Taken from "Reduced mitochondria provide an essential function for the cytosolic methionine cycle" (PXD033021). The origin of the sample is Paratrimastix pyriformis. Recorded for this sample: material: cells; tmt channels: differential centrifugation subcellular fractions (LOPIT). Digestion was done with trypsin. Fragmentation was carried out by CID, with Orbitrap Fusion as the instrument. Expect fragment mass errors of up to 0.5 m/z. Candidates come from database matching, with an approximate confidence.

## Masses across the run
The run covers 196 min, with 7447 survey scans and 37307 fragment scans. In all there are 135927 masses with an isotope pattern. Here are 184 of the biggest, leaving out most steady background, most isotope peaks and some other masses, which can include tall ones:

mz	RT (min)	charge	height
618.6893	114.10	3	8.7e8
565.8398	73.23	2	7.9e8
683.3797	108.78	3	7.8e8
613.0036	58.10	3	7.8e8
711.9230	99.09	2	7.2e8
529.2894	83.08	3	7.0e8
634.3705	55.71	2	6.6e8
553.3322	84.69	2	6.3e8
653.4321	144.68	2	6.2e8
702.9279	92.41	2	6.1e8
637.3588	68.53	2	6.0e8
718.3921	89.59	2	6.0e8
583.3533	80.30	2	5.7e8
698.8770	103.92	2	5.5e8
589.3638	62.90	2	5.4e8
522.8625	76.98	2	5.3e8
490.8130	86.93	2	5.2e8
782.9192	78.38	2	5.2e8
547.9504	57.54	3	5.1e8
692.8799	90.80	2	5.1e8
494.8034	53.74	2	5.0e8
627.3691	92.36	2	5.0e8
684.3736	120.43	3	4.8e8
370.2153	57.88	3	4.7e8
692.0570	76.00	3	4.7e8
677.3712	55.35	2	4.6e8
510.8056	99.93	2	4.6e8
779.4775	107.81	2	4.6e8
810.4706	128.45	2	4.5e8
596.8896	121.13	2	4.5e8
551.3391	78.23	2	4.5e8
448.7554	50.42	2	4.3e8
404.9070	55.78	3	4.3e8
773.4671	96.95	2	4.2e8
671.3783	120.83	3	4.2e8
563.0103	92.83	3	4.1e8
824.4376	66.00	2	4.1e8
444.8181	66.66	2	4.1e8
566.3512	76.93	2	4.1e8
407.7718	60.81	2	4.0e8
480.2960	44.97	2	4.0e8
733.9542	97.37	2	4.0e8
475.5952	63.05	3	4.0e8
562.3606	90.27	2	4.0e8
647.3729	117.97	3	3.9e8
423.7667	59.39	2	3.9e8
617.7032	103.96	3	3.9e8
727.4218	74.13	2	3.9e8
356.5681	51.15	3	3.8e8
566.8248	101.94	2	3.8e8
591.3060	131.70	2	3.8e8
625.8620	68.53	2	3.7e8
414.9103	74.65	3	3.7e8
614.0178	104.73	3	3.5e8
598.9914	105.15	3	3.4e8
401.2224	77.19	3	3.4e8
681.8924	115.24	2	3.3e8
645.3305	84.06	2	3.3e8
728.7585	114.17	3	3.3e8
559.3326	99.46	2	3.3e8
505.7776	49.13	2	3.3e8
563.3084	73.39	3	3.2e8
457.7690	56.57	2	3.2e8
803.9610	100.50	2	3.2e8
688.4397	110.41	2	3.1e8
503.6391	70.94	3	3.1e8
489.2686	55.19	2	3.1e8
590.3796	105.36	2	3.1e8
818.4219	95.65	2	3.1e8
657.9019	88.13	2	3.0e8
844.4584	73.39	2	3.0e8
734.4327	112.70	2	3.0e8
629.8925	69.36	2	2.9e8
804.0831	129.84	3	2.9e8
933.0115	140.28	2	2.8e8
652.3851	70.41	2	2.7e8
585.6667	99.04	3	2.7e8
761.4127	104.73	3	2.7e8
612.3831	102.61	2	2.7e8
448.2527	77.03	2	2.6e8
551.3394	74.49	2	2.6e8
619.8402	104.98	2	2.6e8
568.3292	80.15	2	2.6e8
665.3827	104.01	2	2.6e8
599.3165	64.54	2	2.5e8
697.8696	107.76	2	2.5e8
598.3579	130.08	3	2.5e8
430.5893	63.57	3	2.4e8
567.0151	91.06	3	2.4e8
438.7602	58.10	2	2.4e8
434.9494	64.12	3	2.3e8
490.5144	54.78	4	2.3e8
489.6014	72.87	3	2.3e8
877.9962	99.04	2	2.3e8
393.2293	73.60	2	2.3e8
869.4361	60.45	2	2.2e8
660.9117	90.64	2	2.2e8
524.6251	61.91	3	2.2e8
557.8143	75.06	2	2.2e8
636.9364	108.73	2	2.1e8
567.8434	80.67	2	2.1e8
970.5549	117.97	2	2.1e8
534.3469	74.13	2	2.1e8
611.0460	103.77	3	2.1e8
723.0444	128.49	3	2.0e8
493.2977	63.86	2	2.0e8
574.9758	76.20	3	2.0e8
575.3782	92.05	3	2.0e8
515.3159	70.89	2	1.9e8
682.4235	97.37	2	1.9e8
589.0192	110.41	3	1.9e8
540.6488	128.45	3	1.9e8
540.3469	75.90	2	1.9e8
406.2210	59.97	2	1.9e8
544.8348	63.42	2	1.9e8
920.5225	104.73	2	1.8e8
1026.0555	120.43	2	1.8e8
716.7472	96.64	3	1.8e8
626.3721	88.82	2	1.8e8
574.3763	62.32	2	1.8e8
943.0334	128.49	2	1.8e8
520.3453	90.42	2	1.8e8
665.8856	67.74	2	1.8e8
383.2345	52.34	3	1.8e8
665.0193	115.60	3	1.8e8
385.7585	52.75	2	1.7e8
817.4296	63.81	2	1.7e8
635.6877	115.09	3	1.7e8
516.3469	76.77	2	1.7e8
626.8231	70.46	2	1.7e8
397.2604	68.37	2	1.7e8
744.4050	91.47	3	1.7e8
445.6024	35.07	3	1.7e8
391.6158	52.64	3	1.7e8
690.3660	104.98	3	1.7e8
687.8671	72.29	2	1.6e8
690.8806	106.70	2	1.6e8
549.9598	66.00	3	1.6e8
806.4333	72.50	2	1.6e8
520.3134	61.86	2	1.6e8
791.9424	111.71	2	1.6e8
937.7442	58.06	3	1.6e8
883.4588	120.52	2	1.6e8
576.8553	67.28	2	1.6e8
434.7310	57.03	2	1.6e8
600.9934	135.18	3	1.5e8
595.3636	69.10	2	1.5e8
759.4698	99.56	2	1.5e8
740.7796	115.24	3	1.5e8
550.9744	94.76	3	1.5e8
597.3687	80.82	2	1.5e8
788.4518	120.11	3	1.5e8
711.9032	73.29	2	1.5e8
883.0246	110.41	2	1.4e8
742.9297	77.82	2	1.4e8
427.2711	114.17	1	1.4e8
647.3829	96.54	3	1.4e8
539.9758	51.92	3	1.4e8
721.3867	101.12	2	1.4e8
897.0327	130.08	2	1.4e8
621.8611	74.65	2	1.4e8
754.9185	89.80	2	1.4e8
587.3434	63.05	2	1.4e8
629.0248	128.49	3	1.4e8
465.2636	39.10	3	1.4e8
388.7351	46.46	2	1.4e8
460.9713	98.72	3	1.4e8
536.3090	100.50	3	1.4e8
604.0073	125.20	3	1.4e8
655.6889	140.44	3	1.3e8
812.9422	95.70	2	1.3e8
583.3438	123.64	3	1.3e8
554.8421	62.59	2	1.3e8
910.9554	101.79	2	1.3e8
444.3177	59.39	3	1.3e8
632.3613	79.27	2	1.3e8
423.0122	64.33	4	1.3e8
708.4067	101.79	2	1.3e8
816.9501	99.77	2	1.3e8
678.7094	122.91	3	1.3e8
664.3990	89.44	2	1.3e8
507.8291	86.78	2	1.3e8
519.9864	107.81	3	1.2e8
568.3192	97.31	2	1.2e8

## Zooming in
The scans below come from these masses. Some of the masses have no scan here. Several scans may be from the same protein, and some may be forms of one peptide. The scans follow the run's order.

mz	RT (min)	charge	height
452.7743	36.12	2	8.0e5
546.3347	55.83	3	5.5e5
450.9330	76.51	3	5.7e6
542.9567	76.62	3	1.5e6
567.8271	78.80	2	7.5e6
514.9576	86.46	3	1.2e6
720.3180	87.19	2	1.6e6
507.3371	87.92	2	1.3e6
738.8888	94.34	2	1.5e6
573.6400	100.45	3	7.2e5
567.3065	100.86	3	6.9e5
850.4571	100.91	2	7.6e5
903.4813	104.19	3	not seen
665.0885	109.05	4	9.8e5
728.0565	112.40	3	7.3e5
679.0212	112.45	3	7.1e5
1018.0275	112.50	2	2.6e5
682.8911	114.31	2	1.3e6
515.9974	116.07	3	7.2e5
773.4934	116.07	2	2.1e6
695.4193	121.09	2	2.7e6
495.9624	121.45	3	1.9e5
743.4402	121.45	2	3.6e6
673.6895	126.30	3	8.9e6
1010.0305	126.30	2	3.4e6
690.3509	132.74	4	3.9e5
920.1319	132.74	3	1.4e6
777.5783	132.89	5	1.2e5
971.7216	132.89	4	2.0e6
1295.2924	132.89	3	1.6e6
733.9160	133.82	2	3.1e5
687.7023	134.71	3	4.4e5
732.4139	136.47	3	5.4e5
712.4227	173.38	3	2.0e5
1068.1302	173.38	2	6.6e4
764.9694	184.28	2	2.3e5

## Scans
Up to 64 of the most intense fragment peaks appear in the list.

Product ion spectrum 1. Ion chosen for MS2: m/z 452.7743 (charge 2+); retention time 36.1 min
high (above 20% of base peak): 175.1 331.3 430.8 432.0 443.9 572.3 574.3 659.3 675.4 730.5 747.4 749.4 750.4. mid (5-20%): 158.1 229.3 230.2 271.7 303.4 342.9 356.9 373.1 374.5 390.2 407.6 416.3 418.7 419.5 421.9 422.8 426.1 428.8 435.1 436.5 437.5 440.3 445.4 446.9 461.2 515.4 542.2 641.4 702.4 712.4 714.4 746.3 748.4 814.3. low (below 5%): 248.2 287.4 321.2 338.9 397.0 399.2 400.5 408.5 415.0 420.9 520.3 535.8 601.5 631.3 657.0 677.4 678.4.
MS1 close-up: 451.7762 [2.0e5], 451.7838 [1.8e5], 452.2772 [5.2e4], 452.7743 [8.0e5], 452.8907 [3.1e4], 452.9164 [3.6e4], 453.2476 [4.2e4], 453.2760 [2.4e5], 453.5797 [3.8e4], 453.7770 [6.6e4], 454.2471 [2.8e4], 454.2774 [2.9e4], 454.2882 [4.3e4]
Suggested sequence: (+229.16)-TLASAGR [fairly high, 85%]; else (+229.16)-TLASGAR [very low, 5%]
Assignments for the first candidate:
  443.9 precursor-H2O++
  730.5 b6
  175.1 y1
  574.3 y6
  331.3 b1
  712.4 b6-H2O
  515.4 b3
  461.2 y5
  158.1 y1-NH3
  702.4 a6
  390.2 y4
  416.3 a2

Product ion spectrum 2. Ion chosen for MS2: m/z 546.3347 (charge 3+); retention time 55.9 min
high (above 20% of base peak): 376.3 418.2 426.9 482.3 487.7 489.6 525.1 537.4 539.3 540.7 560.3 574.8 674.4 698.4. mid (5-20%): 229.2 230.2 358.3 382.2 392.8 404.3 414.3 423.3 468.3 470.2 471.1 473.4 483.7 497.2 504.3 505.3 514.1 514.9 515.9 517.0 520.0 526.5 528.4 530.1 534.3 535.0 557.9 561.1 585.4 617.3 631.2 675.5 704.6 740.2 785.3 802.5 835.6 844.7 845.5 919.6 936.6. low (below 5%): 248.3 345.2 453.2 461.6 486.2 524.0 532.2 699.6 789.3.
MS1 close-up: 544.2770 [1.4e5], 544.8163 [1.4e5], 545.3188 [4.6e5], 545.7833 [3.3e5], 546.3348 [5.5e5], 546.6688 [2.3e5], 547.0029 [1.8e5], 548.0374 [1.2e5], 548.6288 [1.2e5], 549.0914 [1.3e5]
Suggested sequence: (+229.16)-QQVLHQNAIK(+229.16) [high, 99%]
Assignments:
  540.7 precursor-H2O+++
  574.8 b8++
  482.3 b6++
  698.4 b4
  489.6 y2
  674.4 y4
  376.3 y1
  539.3 b7++
  418.2 b5++
  560.3 y3
  585.4 b3
  802.5 y5
  470.2 y6++
  835.6 b5
  561.1 y3 iso1
  675.5 y4 iso1
  468.3 b2-H2O
  486.2 b2
  699.6 b4 iso1

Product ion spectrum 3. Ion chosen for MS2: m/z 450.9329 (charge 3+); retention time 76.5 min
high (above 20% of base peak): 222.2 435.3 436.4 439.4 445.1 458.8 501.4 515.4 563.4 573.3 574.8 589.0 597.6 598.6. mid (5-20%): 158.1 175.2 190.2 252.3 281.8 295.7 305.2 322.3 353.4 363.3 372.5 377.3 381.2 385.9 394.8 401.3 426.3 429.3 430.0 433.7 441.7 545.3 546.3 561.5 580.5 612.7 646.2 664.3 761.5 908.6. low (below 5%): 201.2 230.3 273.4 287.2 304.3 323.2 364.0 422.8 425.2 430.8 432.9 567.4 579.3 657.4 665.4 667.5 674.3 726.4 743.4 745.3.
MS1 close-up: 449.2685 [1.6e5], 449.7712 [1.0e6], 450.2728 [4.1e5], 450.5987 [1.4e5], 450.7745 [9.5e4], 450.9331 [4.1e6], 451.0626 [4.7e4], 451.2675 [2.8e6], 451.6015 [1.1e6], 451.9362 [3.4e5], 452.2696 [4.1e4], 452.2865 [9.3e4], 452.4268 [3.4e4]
Suggested sequence: (+229.16)-GRFPTQIFR [high, 99%]
Assignments:
  589.0 b8++
  515.4 b7++
  445.1 precursor-H2O+++
  458.8 b6++
  563.4 y4
  222.2 b2++
  435.3 y3
  175.2 y1
  372.5 y6-H2O++
  761.5 y6
  664.3 y5
  426.3 b2-NH3
  381.2 y6++
  322.3 y2
  385.9 b5-H2O++
  158.1 y1-NH3
  394.8 b5++
  305.2 y2-NH3
  908.6 y7
  287.2 b1
  665.4 y5 iso1

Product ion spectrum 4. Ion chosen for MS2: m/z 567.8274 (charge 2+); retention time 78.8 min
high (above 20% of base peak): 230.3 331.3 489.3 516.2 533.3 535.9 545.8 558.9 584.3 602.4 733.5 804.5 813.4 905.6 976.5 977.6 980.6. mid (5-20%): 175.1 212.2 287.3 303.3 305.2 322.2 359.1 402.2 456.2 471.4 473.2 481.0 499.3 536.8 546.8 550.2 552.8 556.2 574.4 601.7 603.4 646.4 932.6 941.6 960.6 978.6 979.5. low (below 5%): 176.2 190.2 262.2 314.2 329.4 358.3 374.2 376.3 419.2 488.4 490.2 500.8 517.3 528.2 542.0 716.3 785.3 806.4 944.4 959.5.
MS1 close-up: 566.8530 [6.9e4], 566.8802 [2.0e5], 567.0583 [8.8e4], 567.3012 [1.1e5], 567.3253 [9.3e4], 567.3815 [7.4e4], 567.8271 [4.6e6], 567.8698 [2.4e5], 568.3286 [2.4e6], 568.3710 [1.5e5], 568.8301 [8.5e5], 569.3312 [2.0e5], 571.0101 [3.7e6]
Suggested sequence: (+229.16)-TASLPNFR [high, 99%]
Assignments:
  558.9 precursor-H2O++
  602.4 b4
  804.5 y7
  813.4 b6
  489.3 b3
  533.3 y4
  516.2 y4-NH3
  733.5 y6
  331.3 b1
  960.6 b7
  402.2 b2
  175.1 y1
  574.4 a4
  646.4 y5
  305.2 y2-NH3
  471.4 b3-H2O
  303.3 a1
  603.4 b4 iso1
  322.2 y2
  374.2 a2
  419.2 y3-NH3
  490.2 b3 iso1
  517.3 y4-NH3 iso1
  716.3 y6-NH3

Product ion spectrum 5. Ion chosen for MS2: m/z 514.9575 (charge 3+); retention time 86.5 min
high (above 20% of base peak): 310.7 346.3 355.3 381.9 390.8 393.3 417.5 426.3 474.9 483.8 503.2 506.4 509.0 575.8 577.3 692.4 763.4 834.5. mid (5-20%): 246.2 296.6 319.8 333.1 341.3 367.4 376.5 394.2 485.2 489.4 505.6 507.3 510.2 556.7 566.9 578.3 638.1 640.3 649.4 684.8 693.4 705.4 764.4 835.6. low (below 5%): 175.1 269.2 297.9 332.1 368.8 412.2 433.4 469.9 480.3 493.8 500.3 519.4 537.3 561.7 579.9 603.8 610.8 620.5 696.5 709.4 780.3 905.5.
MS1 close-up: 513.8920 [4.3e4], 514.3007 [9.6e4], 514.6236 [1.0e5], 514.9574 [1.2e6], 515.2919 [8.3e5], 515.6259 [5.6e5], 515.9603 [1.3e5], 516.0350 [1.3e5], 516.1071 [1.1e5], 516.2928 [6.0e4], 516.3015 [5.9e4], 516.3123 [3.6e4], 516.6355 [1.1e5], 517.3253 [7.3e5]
Suggested sequence: (+229.16)-HLGTAAADALFAR [high, 99%]
Assignments:
  390.8 b6++
  483.8 b8++
  426.3 b7++
  509.0 precursor-H2O+++
  692.4 y6
  355.3 b5++
  763.4 y7
  575.8 b10++
  393.3 y3
  506.4 y4
  577.3 y5
  381.9 b6-H2O++
  834.5 y8
  474.9 b8-H2O++
  417.5 b7-H2O++ or y8++
  649.4 b11++
  319.8 b4++
  764.4 y7 iso1
  693.4 y6 iso1
  367.4 b1
  566.9 b10-H2O++
  246.2 y2
  507.3 y4 iso1
  394.2 y3 iso1
  835.6 y8 iso1
  578.3 y5 iso1
  709.4 b5
  537.3 b3
  480.3 b2
  905.5 y9
  175.1 y1
  269.2 b3++
  620.5 b4-H2O

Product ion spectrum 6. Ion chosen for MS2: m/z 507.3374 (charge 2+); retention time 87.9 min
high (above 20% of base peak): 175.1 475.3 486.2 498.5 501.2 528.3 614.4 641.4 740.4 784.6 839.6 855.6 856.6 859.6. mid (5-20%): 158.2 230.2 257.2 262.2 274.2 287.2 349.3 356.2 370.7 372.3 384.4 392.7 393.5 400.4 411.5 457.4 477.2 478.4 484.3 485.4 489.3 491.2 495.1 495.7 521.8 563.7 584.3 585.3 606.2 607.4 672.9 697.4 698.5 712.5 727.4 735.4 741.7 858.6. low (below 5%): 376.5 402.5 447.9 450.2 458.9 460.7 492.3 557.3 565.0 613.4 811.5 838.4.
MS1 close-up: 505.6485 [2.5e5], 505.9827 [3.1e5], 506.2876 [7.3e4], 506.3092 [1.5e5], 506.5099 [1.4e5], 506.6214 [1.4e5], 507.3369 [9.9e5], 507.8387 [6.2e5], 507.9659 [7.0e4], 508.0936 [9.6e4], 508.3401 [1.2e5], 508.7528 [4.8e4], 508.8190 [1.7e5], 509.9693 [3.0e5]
Suggested sequence: (+229.16)-GLGALVVR [high, 99%]
Assignments:
  740.4 b6
  641.4 b5
  839.6 b7
  498.5 precursor-H2O++
  175.1 y1
  614.4 y6
  528.3 b4
  486.2 y4
  257.2 y2-NH3
  400.4 b2
  457.4 b3
  727.4 y7
  372.3 a2
  356.2 y3-NH3
  287.2 b1
  274.2 y2
  712.5 a6
  557.3 y5
  613.4 a5

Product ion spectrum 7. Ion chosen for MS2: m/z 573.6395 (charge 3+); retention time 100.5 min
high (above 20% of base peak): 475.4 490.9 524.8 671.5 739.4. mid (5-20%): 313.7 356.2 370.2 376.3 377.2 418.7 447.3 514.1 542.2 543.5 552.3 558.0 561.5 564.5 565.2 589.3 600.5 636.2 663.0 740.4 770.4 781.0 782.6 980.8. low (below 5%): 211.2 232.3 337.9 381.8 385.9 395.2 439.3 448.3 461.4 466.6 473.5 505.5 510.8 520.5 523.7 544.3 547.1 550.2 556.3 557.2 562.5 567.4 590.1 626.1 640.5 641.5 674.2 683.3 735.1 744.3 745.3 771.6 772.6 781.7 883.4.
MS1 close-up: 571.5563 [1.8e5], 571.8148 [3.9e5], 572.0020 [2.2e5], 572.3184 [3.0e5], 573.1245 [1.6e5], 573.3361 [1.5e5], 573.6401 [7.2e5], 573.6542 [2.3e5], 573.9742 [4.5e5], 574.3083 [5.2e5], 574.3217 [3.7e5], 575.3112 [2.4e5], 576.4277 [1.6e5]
Suggested sequence: (+229.16)-HSN(+0.98)GLPLVEFYGR [fairly high, 90%]
Assignments:
  490.9 y8++
  739.4 b5
  671.5 y5
  524.8 b8++
  475.4 b7++
  980.8 y8
  370.2 b5++
  770.4 y6
  542.2 y4
  418.7 b6++
  589.3 b9++
  663.0 b10++
  552.3 b3-NH3
  740.4 b5 iso1
  395.2 y3
  771.6 y6 iso1
  883.4 y7
  232.3 y2
  385.9 y6++

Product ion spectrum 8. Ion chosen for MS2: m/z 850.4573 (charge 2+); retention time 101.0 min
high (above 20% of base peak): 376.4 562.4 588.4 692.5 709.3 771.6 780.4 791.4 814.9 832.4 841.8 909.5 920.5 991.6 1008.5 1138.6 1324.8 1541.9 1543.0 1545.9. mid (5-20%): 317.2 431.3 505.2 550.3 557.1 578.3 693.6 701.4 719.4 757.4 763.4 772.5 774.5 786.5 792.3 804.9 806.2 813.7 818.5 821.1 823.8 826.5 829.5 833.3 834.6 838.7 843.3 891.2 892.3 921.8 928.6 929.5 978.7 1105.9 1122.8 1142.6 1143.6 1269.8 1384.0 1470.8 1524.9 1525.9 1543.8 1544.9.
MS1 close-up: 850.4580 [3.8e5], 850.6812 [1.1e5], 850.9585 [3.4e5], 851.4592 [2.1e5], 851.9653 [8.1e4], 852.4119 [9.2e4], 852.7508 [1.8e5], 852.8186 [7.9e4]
Suggested sequence: (+229.16)-SNFNVEAFGEK(+229.16) [high, 99%]
Assignments:
  841.8 precursor-H2O++
  780.4 y5
  920.5 b6
  692.5 b4
  562.4 y3
  991.6 b7
  791.4 b5
  709.3 y4
  376.4 y1
  1324.8 b10
  909.5 y6
  1138.6 b8
  1008.5 y7
  550.3 a3
  1269.8 y9
  1122.8 y8
  792.3 b5 iso1
  578.3 b3
  774.5 b5-NH3
  431.3 b2
  763.4 y5-NH3 or a5
  1384.0 y10
  505.2 y2 or y7++
  317.2 b1
  693.6 b4 iso1

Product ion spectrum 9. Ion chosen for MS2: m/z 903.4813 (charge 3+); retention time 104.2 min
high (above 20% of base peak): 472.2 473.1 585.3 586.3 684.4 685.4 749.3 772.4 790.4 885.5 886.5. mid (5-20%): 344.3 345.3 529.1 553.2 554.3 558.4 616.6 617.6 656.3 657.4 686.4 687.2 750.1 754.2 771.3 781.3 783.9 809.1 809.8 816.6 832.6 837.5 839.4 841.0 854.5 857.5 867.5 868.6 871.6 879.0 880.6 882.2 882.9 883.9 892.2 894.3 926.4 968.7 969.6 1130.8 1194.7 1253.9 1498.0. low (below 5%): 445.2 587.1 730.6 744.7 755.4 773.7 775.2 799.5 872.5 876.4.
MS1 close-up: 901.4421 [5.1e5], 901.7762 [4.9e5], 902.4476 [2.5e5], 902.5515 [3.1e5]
Suggested sequence: no reliable match

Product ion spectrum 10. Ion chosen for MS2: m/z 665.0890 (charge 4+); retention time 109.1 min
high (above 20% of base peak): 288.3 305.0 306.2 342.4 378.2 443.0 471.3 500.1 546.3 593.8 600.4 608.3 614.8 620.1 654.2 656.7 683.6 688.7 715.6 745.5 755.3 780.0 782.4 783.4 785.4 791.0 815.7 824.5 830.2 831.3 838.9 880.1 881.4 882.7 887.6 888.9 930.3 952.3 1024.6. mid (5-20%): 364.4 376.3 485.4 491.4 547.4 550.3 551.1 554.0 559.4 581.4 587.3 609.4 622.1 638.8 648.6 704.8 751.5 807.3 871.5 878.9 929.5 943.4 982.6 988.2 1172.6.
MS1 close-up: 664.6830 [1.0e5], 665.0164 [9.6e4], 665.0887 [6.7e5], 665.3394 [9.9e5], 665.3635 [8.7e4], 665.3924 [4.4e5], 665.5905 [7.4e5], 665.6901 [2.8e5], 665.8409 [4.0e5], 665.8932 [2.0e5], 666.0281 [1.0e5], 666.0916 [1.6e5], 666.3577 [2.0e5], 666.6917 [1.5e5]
Suggested sequence: (+229.16)-LQHFENTEFNWTVVHEELR [high, 99%]
Assignments:
  745.5 b10++
  952.3 y15++
  880.1 b12-H2O++
  887.6 y14++
  782.4 y6
  608.3 b3
  443.0 b5++
  791.0 b17+++
  715.6 y11++
  881.4 y7
  614.8 b8++
  546.3 y4
  342.4 y5++
  288.3 y2
  471.3 b2
  500.1 b6++
  783.4 y6 iso1
  755.3 b4
  780.0 y12++
  688.7 b9++
  378.2 b4++
  888.9 b12++
  982.6 y8
  988.2 b14++
  547.4 y4 iso1
  929.5 b13-H2O++
  609.4 b3 iso1
  550.3 b7++

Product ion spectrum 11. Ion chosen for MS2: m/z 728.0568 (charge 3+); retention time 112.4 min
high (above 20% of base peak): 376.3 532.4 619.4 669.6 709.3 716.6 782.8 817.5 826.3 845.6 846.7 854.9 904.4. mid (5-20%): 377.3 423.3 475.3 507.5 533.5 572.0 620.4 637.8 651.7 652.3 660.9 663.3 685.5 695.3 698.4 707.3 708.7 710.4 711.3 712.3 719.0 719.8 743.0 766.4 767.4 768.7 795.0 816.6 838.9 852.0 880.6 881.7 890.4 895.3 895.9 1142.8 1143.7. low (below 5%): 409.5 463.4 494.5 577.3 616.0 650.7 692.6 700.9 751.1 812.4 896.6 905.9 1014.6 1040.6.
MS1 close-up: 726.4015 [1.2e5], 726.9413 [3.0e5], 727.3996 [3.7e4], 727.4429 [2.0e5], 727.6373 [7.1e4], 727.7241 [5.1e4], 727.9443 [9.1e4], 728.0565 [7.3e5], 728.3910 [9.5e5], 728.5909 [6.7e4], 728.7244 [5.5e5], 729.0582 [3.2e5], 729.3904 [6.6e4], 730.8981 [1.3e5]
Suggested sequence: (+229.16)-HLFAFPAEC(+57.02)NFSGVK(+229.16) [high, 99%]
Assignments:
  782.8 b11++
  904.4 b14++
  619.4 y4
  669.6 y10++
  845.6 b5
  826.3 b12++
  376.3 y1
  532.4 y3
  709.3 b10++
  817.5 a5 or b12-NH3++
  846.7 b5 iso1
  854.9 b13++
  620.4 y4 iso1
  698.4 b4
  766.4 y5
  533.5 y3 iso1
  572.0 b8++
  475.3 y2
  880.6 y6
  423.3 b5++
  507.5 b7++
  743.0 y11++
  852.0 y13++
  1142.8 b8
  377.3 y1 iso1
  767.4 y5 iso1
  881.7 y6 iso1
  1143.7 b8 iso1
  1040.6 y7

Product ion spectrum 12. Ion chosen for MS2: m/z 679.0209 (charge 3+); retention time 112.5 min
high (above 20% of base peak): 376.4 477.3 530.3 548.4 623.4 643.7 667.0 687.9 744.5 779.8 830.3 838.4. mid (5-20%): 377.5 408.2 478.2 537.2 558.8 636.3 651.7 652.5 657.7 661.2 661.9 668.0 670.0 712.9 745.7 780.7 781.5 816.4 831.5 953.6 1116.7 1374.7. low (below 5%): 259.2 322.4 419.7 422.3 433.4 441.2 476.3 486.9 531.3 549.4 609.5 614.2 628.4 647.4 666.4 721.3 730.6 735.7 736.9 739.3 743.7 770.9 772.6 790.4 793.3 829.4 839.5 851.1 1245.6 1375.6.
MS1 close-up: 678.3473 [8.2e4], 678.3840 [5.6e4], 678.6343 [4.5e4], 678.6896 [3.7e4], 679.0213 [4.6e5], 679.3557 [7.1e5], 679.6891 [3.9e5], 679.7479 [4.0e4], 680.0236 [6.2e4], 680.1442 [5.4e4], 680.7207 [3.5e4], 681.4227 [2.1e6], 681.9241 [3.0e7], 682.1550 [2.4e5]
Suggested sequence: (+229.16)-M(+15.99)GSFAVDYEEIATK(+229.16) [high, 99%]
Assignments:
  779.8 b12++
  830.3 y13++ or b13++
  744.5 b11++
  376.4 y1
  477.3 y2 or b7++
  687.9 b10++
  548.4 y3
  530.3 y3-H2O
  643.7 y4-H2O
  838.4 b6
  623.4 b9++
  953.6 b7
  1374.7 b10
  558.8 b8++
  1116.7 b8
  377.5 y1 iso1
  1245.6 b9
  790.4 y5
  739.3 b5
  770.9 b12-H2O++
  549.4 y3 iso1
  772.6 y5-H2O
  839.5 b6 iso1
  531.3 y3-H2O iso1
  1375.6 b10 iso1
  721.3 b5-H2O

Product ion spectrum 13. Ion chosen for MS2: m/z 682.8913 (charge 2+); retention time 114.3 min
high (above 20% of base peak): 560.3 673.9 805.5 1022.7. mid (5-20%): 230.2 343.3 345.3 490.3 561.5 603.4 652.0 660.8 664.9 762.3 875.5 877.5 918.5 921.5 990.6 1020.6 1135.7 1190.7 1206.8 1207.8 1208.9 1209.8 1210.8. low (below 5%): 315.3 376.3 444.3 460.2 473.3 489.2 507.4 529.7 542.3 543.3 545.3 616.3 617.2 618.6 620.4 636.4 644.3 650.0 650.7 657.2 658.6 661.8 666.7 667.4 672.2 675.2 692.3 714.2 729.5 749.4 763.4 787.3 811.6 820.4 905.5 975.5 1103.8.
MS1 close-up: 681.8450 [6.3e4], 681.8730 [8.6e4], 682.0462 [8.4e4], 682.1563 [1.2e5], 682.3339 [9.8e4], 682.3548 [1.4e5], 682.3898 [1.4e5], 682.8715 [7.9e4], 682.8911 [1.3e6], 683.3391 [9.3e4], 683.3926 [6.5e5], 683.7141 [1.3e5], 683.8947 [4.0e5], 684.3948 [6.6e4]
Suggested sequence: (+229.16)-LFLSDLGTNR [high, 99%]
Assignments:
  805.5 b5
  560.3 y5
  673.9 precursor-H2O++
  1022.7 y9
  603.4 b3
  762.3 y7
  875.5 y8
  343.3 b1
  490.3 b2
  1190.7 b9
  543.3 y5-NH3
  315.3 a1
  975.5 b7
  763.4 y7 iso1
  542.3 y5-H2O

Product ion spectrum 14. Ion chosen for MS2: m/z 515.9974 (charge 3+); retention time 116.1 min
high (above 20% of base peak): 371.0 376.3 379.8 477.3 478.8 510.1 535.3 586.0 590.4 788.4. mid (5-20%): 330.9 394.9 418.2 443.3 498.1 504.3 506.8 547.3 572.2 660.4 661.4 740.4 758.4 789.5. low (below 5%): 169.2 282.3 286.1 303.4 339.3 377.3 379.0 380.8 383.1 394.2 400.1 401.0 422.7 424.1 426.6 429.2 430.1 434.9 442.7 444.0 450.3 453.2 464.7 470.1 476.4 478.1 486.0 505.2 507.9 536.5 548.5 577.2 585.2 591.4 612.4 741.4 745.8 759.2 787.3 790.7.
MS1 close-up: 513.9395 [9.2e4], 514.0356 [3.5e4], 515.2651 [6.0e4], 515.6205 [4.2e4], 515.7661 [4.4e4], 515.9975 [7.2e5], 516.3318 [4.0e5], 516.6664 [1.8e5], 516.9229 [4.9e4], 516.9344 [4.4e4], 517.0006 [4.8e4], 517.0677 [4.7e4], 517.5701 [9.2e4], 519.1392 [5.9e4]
Suggested sequence: (+229.16)-FVALQPALTK(+229.16) [high, 99%]
Assignments:
  379.8 y5++
  788.4 b5
  478.8 b7++
  586.0 b9++
  477.3 y2
  535.3 b8++
  510.1 precursor-H2O+++
  376.3 y1
  371.0 y5-H2O++
  590.4 y3
  789.5 b5 iso1
  758.4 y5
  394.9 b5++
  330.9 b4++
  443.3 b6++
  660.4 b4
  547.3 b3
  476.4 b2
  478.1 y2 iso1
  759.2 y5 iso1
  591.4 y3 iso1

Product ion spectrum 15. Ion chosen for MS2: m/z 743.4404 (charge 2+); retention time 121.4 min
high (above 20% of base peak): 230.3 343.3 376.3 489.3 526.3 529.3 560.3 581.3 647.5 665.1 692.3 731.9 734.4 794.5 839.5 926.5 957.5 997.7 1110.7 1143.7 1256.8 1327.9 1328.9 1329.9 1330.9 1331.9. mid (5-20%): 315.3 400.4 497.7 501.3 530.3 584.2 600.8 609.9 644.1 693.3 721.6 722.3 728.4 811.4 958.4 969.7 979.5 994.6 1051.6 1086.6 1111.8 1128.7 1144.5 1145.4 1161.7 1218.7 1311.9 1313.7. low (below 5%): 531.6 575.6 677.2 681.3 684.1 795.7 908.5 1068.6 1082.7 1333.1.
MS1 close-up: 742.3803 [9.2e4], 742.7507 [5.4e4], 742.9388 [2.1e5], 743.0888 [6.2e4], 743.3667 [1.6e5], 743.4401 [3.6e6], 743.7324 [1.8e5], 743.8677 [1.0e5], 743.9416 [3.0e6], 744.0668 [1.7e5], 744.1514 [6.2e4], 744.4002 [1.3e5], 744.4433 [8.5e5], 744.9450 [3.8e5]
Suggested sequence: (+229.16)-IGEYFSALK(+229.16) [high, 99%]
Assignments:
  1143.7 y8
  529.3 b3
  647.5 y4
  957.5 y6
  376.3 y1
  794.5 y5
  734.4 precursor-H2O++
  692.3 b4
  1110.7 b8
  839.5 b5
  489.3 y2
  343.3 b1
  560.3 y3
  926.5 b6
  501.3 a3
  958.4 y6 iso1
  1086.6 y7
  315.3 a1
  400.4 b2
  811.4 a5
  979.5 b7-H2O
  530.3 b3 iso1
  1111.8 b8 iso1
  693.3 b4 iso1
  908.5 b6-H2O
  1068.6 y7-H2O

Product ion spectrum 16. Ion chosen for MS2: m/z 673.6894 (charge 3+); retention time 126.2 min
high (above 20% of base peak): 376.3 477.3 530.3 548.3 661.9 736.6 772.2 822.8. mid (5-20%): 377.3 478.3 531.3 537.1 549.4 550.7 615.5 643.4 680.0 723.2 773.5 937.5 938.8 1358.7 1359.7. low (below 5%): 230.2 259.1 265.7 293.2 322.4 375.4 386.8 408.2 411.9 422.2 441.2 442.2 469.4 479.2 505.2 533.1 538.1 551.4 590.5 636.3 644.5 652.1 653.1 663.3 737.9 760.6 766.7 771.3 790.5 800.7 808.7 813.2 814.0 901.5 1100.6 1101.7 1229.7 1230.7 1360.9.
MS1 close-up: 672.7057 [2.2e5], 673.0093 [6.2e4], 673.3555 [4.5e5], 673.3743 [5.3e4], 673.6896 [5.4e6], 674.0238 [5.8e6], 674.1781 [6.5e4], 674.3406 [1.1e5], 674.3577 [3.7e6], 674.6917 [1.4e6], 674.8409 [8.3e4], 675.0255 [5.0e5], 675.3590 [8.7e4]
Compared with scan 12, this peptide measures about 15.99 Da lighter. Shared peaks include that scan's y1, y3 and y5. Moved by the same mass, divided by the ion's charge: scan 12's b7 to 937.5, b8 to 1100.6, b8++ to 550.7, b9 to 1229.7, b9++ to 615.5.
Suggested sequence: (+229.16)-MGSFAVDYEEIATK(+229.16) [high, 99%]
Assignments:
  822.8 b13++
  772.2 b12++
  736.6 b11++
  376.3 y1
  477.3 y2
  548.3 y3
  530.3 y3-H2O
  680.0 b10++
  615.5 b9++
  478.3 y2 iso1
  377.3 y1 iso1
  937.5 b7
  643.4 y4-H2O
  1358.7 b10
  549.4 y3 iso1
  773.5 y5-NH3
  550.7 b8++
  1100.6 b8
  1101.7 b8 iso1
  790.5 y5
  1229.7 b9
  652.1 b4
  1230.7 b9 iso1

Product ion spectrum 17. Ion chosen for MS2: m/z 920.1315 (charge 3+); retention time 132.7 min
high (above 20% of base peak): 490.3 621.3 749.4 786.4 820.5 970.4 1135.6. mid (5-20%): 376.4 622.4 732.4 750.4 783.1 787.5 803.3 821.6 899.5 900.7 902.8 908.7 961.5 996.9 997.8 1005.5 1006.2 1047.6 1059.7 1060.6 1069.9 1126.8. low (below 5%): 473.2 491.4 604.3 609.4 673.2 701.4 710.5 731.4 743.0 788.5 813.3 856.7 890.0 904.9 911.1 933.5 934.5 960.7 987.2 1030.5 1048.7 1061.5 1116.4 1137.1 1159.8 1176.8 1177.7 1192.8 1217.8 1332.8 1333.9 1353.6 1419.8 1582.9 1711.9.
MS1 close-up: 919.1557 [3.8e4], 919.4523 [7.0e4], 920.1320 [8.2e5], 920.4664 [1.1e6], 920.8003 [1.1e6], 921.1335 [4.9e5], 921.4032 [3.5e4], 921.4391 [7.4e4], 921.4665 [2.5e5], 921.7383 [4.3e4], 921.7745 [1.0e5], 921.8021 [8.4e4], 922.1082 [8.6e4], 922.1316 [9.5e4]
Suggested sequence: (+229.16)-GTVDAILC(+57.02)GTDSYENLAQMNK(+229.16) [high, 99%]
Assignments:
  970.4 b16++
  786.4 b6
  749.4 y4
  820.5 y5
  621.3 y3
  490.3 y2
  899.5 b7
  821.6 y5 iso1
  1059.7 b8
  900.7 b7 iso1
  787.5 b6 iso1
  1005.5 b17++
  376.4 y1
  1069.9 b18++ or y17-H2O++
  750.4 y4 iso1
  622.4 y3 iso1
  1047.6 y7
  732.4 y4-NH3
  1048.7 y7 iso1
  710.5 b12++
  1217.8 b10
  987.2 y15++
  491.4 y2 iso1
  609.4 b10++
  604.3 y3-NH3
  701.4 b12-H2O++
  673.2 b5
  473.2 y2-NH3
  1419.8 b12
  1116.4 b9
  933.5 y6
  731.4 y4-H2O
  1711.9 b14
  1030.5 y7-NH3

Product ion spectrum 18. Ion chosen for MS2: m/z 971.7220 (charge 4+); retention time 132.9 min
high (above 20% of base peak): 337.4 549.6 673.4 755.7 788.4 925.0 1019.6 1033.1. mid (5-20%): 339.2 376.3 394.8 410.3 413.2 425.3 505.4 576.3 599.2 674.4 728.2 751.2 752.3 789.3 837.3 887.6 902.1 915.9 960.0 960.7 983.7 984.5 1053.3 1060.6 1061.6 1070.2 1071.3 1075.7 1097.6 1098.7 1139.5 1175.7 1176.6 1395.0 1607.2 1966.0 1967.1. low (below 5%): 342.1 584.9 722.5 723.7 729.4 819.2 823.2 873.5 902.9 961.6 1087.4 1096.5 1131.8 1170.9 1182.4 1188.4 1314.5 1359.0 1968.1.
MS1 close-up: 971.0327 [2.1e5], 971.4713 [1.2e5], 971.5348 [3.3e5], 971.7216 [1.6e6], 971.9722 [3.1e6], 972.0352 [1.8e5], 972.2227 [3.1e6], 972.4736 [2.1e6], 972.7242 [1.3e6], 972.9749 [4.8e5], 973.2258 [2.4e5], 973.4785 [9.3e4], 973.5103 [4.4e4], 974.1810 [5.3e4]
Suggested sequence: (+42.01)-AEVQEEPYVDREEEGYAPLQPDEAPLVDPAEK(+229.16) [high, 99%]
Assignments:
  673.4 y4
  788.4 y5
  755.7 y12++
  337.4 y4++
  549.6 y8++
  983.7 b16++
  674.4 y4 iso1
  789.3 y5 iso1
  902.1 b15++
  1097.6 y8
  728.2 b6
  505.4 y2
  1098.7 y8 iso1
  960.0 y16++
  1175.7 y29-H2O+++
  413.2 b7++
  376.3 y1
  599.2 b5
  887.6 y6
  394.8 y5++
  576.3 y3
  1070.2 y18++
  873.5 b14++
  584.9 y9++
  1087.4 b9
  342.1 b3
  729.4 b6 iso1

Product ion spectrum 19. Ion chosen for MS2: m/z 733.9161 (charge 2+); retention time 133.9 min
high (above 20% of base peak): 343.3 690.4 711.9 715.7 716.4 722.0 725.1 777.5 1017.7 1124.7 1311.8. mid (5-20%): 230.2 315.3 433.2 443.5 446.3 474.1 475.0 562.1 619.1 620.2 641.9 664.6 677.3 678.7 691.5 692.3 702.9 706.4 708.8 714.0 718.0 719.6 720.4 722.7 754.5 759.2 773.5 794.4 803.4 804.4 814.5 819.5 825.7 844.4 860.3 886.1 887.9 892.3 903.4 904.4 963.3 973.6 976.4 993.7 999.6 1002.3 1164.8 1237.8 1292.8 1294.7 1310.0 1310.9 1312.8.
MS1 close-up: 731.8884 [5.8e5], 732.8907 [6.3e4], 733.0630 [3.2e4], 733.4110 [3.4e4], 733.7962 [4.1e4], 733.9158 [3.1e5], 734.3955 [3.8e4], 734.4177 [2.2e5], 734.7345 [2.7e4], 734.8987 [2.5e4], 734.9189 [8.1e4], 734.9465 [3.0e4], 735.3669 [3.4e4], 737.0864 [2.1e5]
Suggested sequence: (+229.16)-LMTDLTLFQR [high, 99%]
Assignments:
  777.5 y6
  690.4 b4
  725.1 precursor-H2O++
  1124.7 y9
  1017.7 b7
  343.3 b1
  993.7 y8
  1164.8 b8
  1292.8 b9
  999.6 b7-H2O
  691.5 b4 iso1
  664.6 y5
  315.3 a1
  446.3 a2

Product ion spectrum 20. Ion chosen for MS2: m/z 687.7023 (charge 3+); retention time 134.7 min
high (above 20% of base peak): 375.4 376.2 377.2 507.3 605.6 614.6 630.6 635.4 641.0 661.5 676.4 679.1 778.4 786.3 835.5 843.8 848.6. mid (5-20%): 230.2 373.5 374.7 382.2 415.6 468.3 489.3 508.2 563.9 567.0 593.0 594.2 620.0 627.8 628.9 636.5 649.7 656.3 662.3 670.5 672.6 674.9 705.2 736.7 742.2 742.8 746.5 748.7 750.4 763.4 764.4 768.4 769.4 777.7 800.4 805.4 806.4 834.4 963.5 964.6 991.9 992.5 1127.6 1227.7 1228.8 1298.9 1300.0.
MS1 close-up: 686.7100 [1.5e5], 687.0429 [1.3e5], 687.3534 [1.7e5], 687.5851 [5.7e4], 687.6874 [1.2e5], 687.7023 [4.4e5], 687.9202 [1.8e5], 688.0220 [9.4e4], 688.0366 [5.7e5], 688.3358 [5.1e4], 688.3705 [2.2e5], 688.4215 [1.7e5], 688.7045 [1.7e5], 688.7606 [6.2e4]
Suggested sequence: (+229.16)-TFALWDYTAQQMK(+229.16) [high, 99%]
Assignments:
  641.0 b9-H2O++
  376.2 y1
  843.8 b12++
  507.3 y2
  635.4 y3
  614.6 b8++
  377.2 y1 iso1
  848.6 b5
  763.4 y4
  508.2 y2 iso1
  563.9 b7++
  834.4 y5
  764.4 y4 iso1
  963.5 b6
  468.3 y6++
  649.7 b9++
  382.2 y4++
  1227.7 b8
  636.5 y3 iso1
  1228.8 b8 iso1
  489.3 y2-H2O

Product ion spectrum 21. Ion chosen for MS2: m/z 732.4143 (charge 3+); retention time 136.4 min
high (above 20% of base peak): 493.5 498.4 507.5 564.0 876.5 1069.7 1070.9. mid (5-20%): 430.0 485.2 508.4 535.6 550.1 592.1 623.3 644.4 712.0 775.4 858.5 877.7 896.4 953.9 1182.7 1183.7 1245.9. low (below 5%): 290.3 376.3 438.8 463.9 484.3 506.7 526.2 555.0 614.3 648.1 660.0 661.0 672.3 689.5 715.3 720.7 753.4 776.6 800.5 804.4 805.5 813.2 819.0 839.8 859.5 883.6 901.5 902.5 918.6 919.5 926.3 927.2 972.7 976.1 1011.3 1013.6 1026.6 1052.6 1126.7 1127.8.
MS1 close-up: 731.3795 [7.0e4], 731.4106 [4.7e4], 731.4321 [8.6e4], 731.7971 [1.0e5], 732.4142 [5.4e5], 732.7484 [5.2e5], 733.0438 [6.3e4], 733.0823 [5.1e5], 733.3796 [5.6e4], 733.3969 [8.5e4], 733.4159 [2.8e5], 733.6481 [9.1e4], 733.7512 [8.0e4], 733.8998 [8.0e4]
Suggested sequence: (+229.16)-LMAVMTHLPATQLEALAR [high, 99%]
Assignments:
  507.5 b7++
  564.0 b8++
  1069.7 y10
  498.4 b7-H2O++
  876.5 b6
  877.7 b6 iso1
  535.6 y10++
  858.5 b6-H2O
  592.1 y11++
  775.4 b5
  1182.7 y11
  1183.7 y11 iso1
  644.4 b4
  901.5 y8
  1126.7 b8
  1013.6 b7
  859.5 b6-H2O iso1
  927.2 y17++
  972.7 y9
  819.0 b13++
  800.5 y7
  1052.6 y10-NH3

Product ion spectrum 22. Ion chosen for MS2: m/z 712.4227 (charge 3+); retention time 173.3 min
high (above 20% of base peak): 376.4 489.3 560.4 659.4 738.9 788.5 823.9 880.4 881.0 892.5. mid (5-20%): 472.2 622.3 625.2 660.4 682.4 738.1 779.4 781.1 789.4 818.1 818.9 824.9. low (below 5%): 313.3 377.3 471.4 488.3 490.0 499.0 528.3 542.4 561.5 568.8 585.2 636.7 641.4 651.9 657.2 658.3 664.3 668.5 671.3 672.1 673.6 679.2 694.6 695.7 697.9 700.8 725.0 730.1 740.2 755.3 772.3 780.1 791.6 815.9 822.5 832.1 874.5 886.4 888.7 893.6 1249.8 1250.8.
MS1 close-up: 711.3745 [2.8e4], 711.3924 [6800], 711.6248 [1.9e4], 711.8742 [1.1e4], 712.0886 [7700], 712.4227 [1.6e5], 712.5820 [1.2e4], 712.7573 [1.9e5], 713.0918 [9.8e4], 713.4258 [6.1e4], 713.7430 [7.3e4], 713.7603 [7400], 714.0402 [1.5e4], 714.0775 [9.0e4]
Suggested sequence: (+229.16)-FEDGTLPFLNIVALK(+229.16) [high, 99%]
Assignments:
  738.9 b11++
  823.9 b13++
  788.5 b12++
  376.4 y1
  489.3 y2
  659.4 y4
  560.4 y3
  880.4 b14++ or y14++
  892.5 b6
  625.2 b9++
  682.4 b10++
  779.4 b5
  893.6 b6 iso1
  471.4 y2-H2O
  542.4 y3-H2O
  488.3 b2-H2O
  561.5 y3 iso1

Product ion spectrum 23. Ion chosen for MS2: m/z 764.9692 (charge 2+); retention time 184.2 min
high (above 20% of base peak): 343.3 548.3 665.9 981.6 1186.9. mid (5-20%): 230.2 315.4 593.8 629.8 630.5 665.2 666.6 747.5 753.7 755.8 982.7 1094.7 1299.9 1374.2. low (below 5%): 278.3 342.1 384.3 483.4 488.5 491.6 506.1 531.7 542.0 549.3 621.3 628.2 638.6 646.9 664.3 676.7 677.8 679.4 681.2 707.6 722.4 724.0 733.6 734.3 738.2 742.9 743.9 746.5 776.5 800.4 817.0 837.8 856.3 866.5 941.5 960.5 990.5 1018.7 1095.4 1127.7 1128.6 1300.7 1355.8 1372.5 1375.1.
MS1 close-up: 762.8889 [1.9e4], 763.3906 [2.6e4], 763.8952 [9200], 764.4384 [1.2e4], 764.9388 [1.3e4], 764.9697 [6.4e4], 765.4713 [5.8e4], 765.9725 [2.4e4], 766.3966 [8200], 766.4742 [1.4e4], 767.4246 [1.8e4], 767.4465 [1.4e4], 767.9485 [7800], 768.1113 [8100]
Suggested sequence: (+229.16)-LPAEILDIIFR [medium, 70%]
Assignments:
  1186.9 y10
  548.3 y4
  981.6 b7
  343.3 b1
  315.4 a1
  753.7 b5
  593.8 y10++
  1094.7 b8
  982.7 b7 iso1
  776.5 y6
  549.3 y4 iso1
  1018.7 y8

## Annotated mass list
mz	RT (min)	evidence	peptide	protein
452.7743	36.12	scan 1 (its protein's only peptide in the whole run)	(+229.16)-TLASAGR	Pre-mRNA-splicing factor cwf17 (A0ABQ8UST0) (rests on one peptide)
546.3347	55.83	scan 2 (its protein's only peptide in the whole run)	(+229.16)-QQVLHQNAIK(+229.16)	Coiled-coil flagellar protein (A0ABQ8UIR1) (rests on one peptide)
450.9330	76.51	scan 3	(+229.16)-GRFPTQIFR	Uncharacterized protein (A0ABQ8UPZ4)
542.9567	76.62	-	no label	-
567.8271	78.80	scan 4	(+229.16)-TASLPNFR	ALA-interacting subunit 1 (A0ABQ8UKA3)
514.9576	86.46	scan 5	(+229.16)-HLGTAAADALFAR	Uncharacterized protein (A0ABQ8UM96)
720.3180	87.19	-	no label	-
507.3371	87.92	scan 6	(+229.16)-GLGALVVR	Molybdenum cofactor sulfurase (A0ABQ8USH1)
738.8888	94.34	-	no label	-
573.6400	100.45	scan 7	(+229.16)-HSN(+0.98)GLPLVEFYGR	Molybdenum cofactor sulfurase (A0ABQ8USH1)
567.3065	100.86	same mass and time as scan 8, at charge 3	(+229.16)-SNFNVEAFGEK(+229.16)	ALA-interacting subunit 1 (A0ABQ8UKA3)
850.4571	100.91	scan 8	(+229.16)-SNFNVEAFGEK(+229.16)	ALA-interacting subunit 1 (A0ABQ8UKA3)
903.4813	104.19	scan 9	no label	-
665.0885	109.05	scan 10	(+229.16)-LQHFENTEFNWTVVHEELR	Methyltransferase type 11 domain-containing protein (A0ABQ8UU93)
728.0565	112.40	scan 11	(+229.16)-HLFAFPAEC(+57.02)NFSGVK(+229.16)	Molybdenum cofactor sulfurase (A0ABQ8USH1)
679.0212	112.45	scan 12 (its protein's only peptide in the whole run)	(+229.16)-M(+15.99)GSFAVDYEEIATK(+229.16)	Emp24/gp25L/p24 family protein (A0ABQ8UFQ6) (rests on one peptide)
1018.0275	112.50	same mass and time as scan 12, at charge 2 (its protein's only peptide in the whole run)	(+229.16)-M(+15.99)GSFAVDYEEIATK(+229.16)	Emp24/gp25L/p24 family protein (A0ABQ8UFQ6) (rests on one peptide)
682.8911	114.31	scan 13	(+229.16)-LFLSDLGTNR	F-box domain-containing protein (A0ABQ8UVB5)
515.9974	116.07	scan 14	(+229.16)-FVALQPALTK(+229.16)	Uncharacterized protein (A0ABQ8UM96)
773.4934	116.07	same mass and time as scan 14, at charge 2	(+229.16)-FVALQPALTK(+229.16)	Uncharacterized protein (A0ABQ8UM96)
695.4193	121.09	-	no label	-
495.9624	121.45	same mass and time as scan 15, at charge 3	(+229.16)-IGEYFSALK(+229.16)	Uncharacterized protein (A0ABQ8UPZ4)
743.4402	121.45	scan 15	(+229.16)-IGEYFSALK(+229.16)	Uncharacterized protein (A0ABQ8UPZ4)
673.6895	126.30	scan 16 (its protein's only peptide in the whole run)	(+229.16)-MGSFAVDYEEIATK(+229.16)	Emp24/gp25L/p24 family protein (A0ABQ8UFQ6) (rests on one peptide)
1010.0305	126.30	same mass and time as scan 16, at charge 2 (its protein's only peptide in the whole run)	(+229.16)-MGSFAVDYEEIATK(+229.16)	Emp24/gp25L/p24 family protein (A0ABQ8UFQ6) (rests on one peptide)
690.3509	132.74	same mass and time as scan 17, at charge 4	(+229.16)-GTVDAILC(+57.02)GTDSYENLAQMNK(+229.16)	Methyltransferase type 11 domain-containing protein (A0ABQ8UU93)
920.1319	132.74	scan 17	(+229.16)-GTVDAILC(+57.02)GTDSYENLAQMNK(+229.16)	Methyltransferase type 11 domain-containing protein (A0ABQ8UU93)
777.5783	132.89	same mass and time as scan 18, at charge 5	(+42.01)-AEVQEEPYVDREEEGYAPLQPDEAPLVDPAEK(+229.16)	Uncharacterized protein (A0ABQ8UPZ4)
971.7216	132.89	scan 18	(+42.01)-AEVQEEPYVDREEEGYAPLQPDEAPLVDPAEK(+229.16)	Uncharacterized protein (A0ABQ8UPZ4)
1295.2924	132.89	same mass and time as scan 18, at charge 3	(+42.01)-AEVQEEPYVDREEEGYAPLQPDEAPLVDPAEK(+229.16)	Uncharacterized protein (A0ABQ8UPZ4)
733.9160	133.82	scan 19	(+229.16)-LMTDLTLFQR	Uncharacterized protein (A0ABQ8UM96)
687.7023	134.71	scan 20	(+229.16)-TFALWDYTAQQMK(+229.16)	Molybdenum cofactor sulfurase (A0ABQ8USH1)
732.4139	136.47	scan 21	(+229.16)-LMAVMTHLPATQLEALAR	Uncharacterized protein (A0ABQ8UM96)
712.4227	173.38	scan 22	(+229.16)-FEDGTLPFLNIVALK(+229.16)	Molybdenum cofactor sulfurase (A0ABQ8USH1)
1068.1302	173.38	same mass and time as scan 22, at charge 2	(+229.16)-FEDGTLPFLNIVALK(+229.16)	Molybdenum cofactor sulfurase (A0ABQ8USH1)
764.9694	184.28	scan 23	(+229.16)-LPAEILDIIFR (uncertain)	F-box domain-containing protein (A0ABQ8UVB5), if the peptide is right

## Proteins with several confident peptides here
- Scans 3, 15 and 18: 3 peptides of Uncharacterized protein (PAPYR_4716, A0ABQ8UPZ4). These scans cover residues 2-33, 53-61 and 137-145 of its 228 residues.
- Scans 4 and 8: 2 peptides of ALA-interacting subunit 1 (PAPYR_4761, A0ABQ8UKA3). These scans cover residues 216-223 and 244-254 of its 340 residues.
- Scans 5, 14, 19 and 21: 4 peptides of Uncharacterized protein (PAPYR_3305, A0ABQ8UM96). These scans cover residues 304-321, 590-609 and 671-683 of its 1136 residues.
- Scans 6, 7, 11, 20 and 22: 5 peptides of Molybdenum cofactor sulfurase (PAPYR_1951, A0ABQ8USH1). These scans cover residues 242-256, 368-375, 412-426, 444-456 and 460-472 of its 598 residues.
- Scans 10 and 17: 2 peptides of Methyltransferase type 11 domain-containing protein (PAPYR_1754, A0ABQ8UU93). These scans cover residues 136-156 and 180-198 of its 225 residues.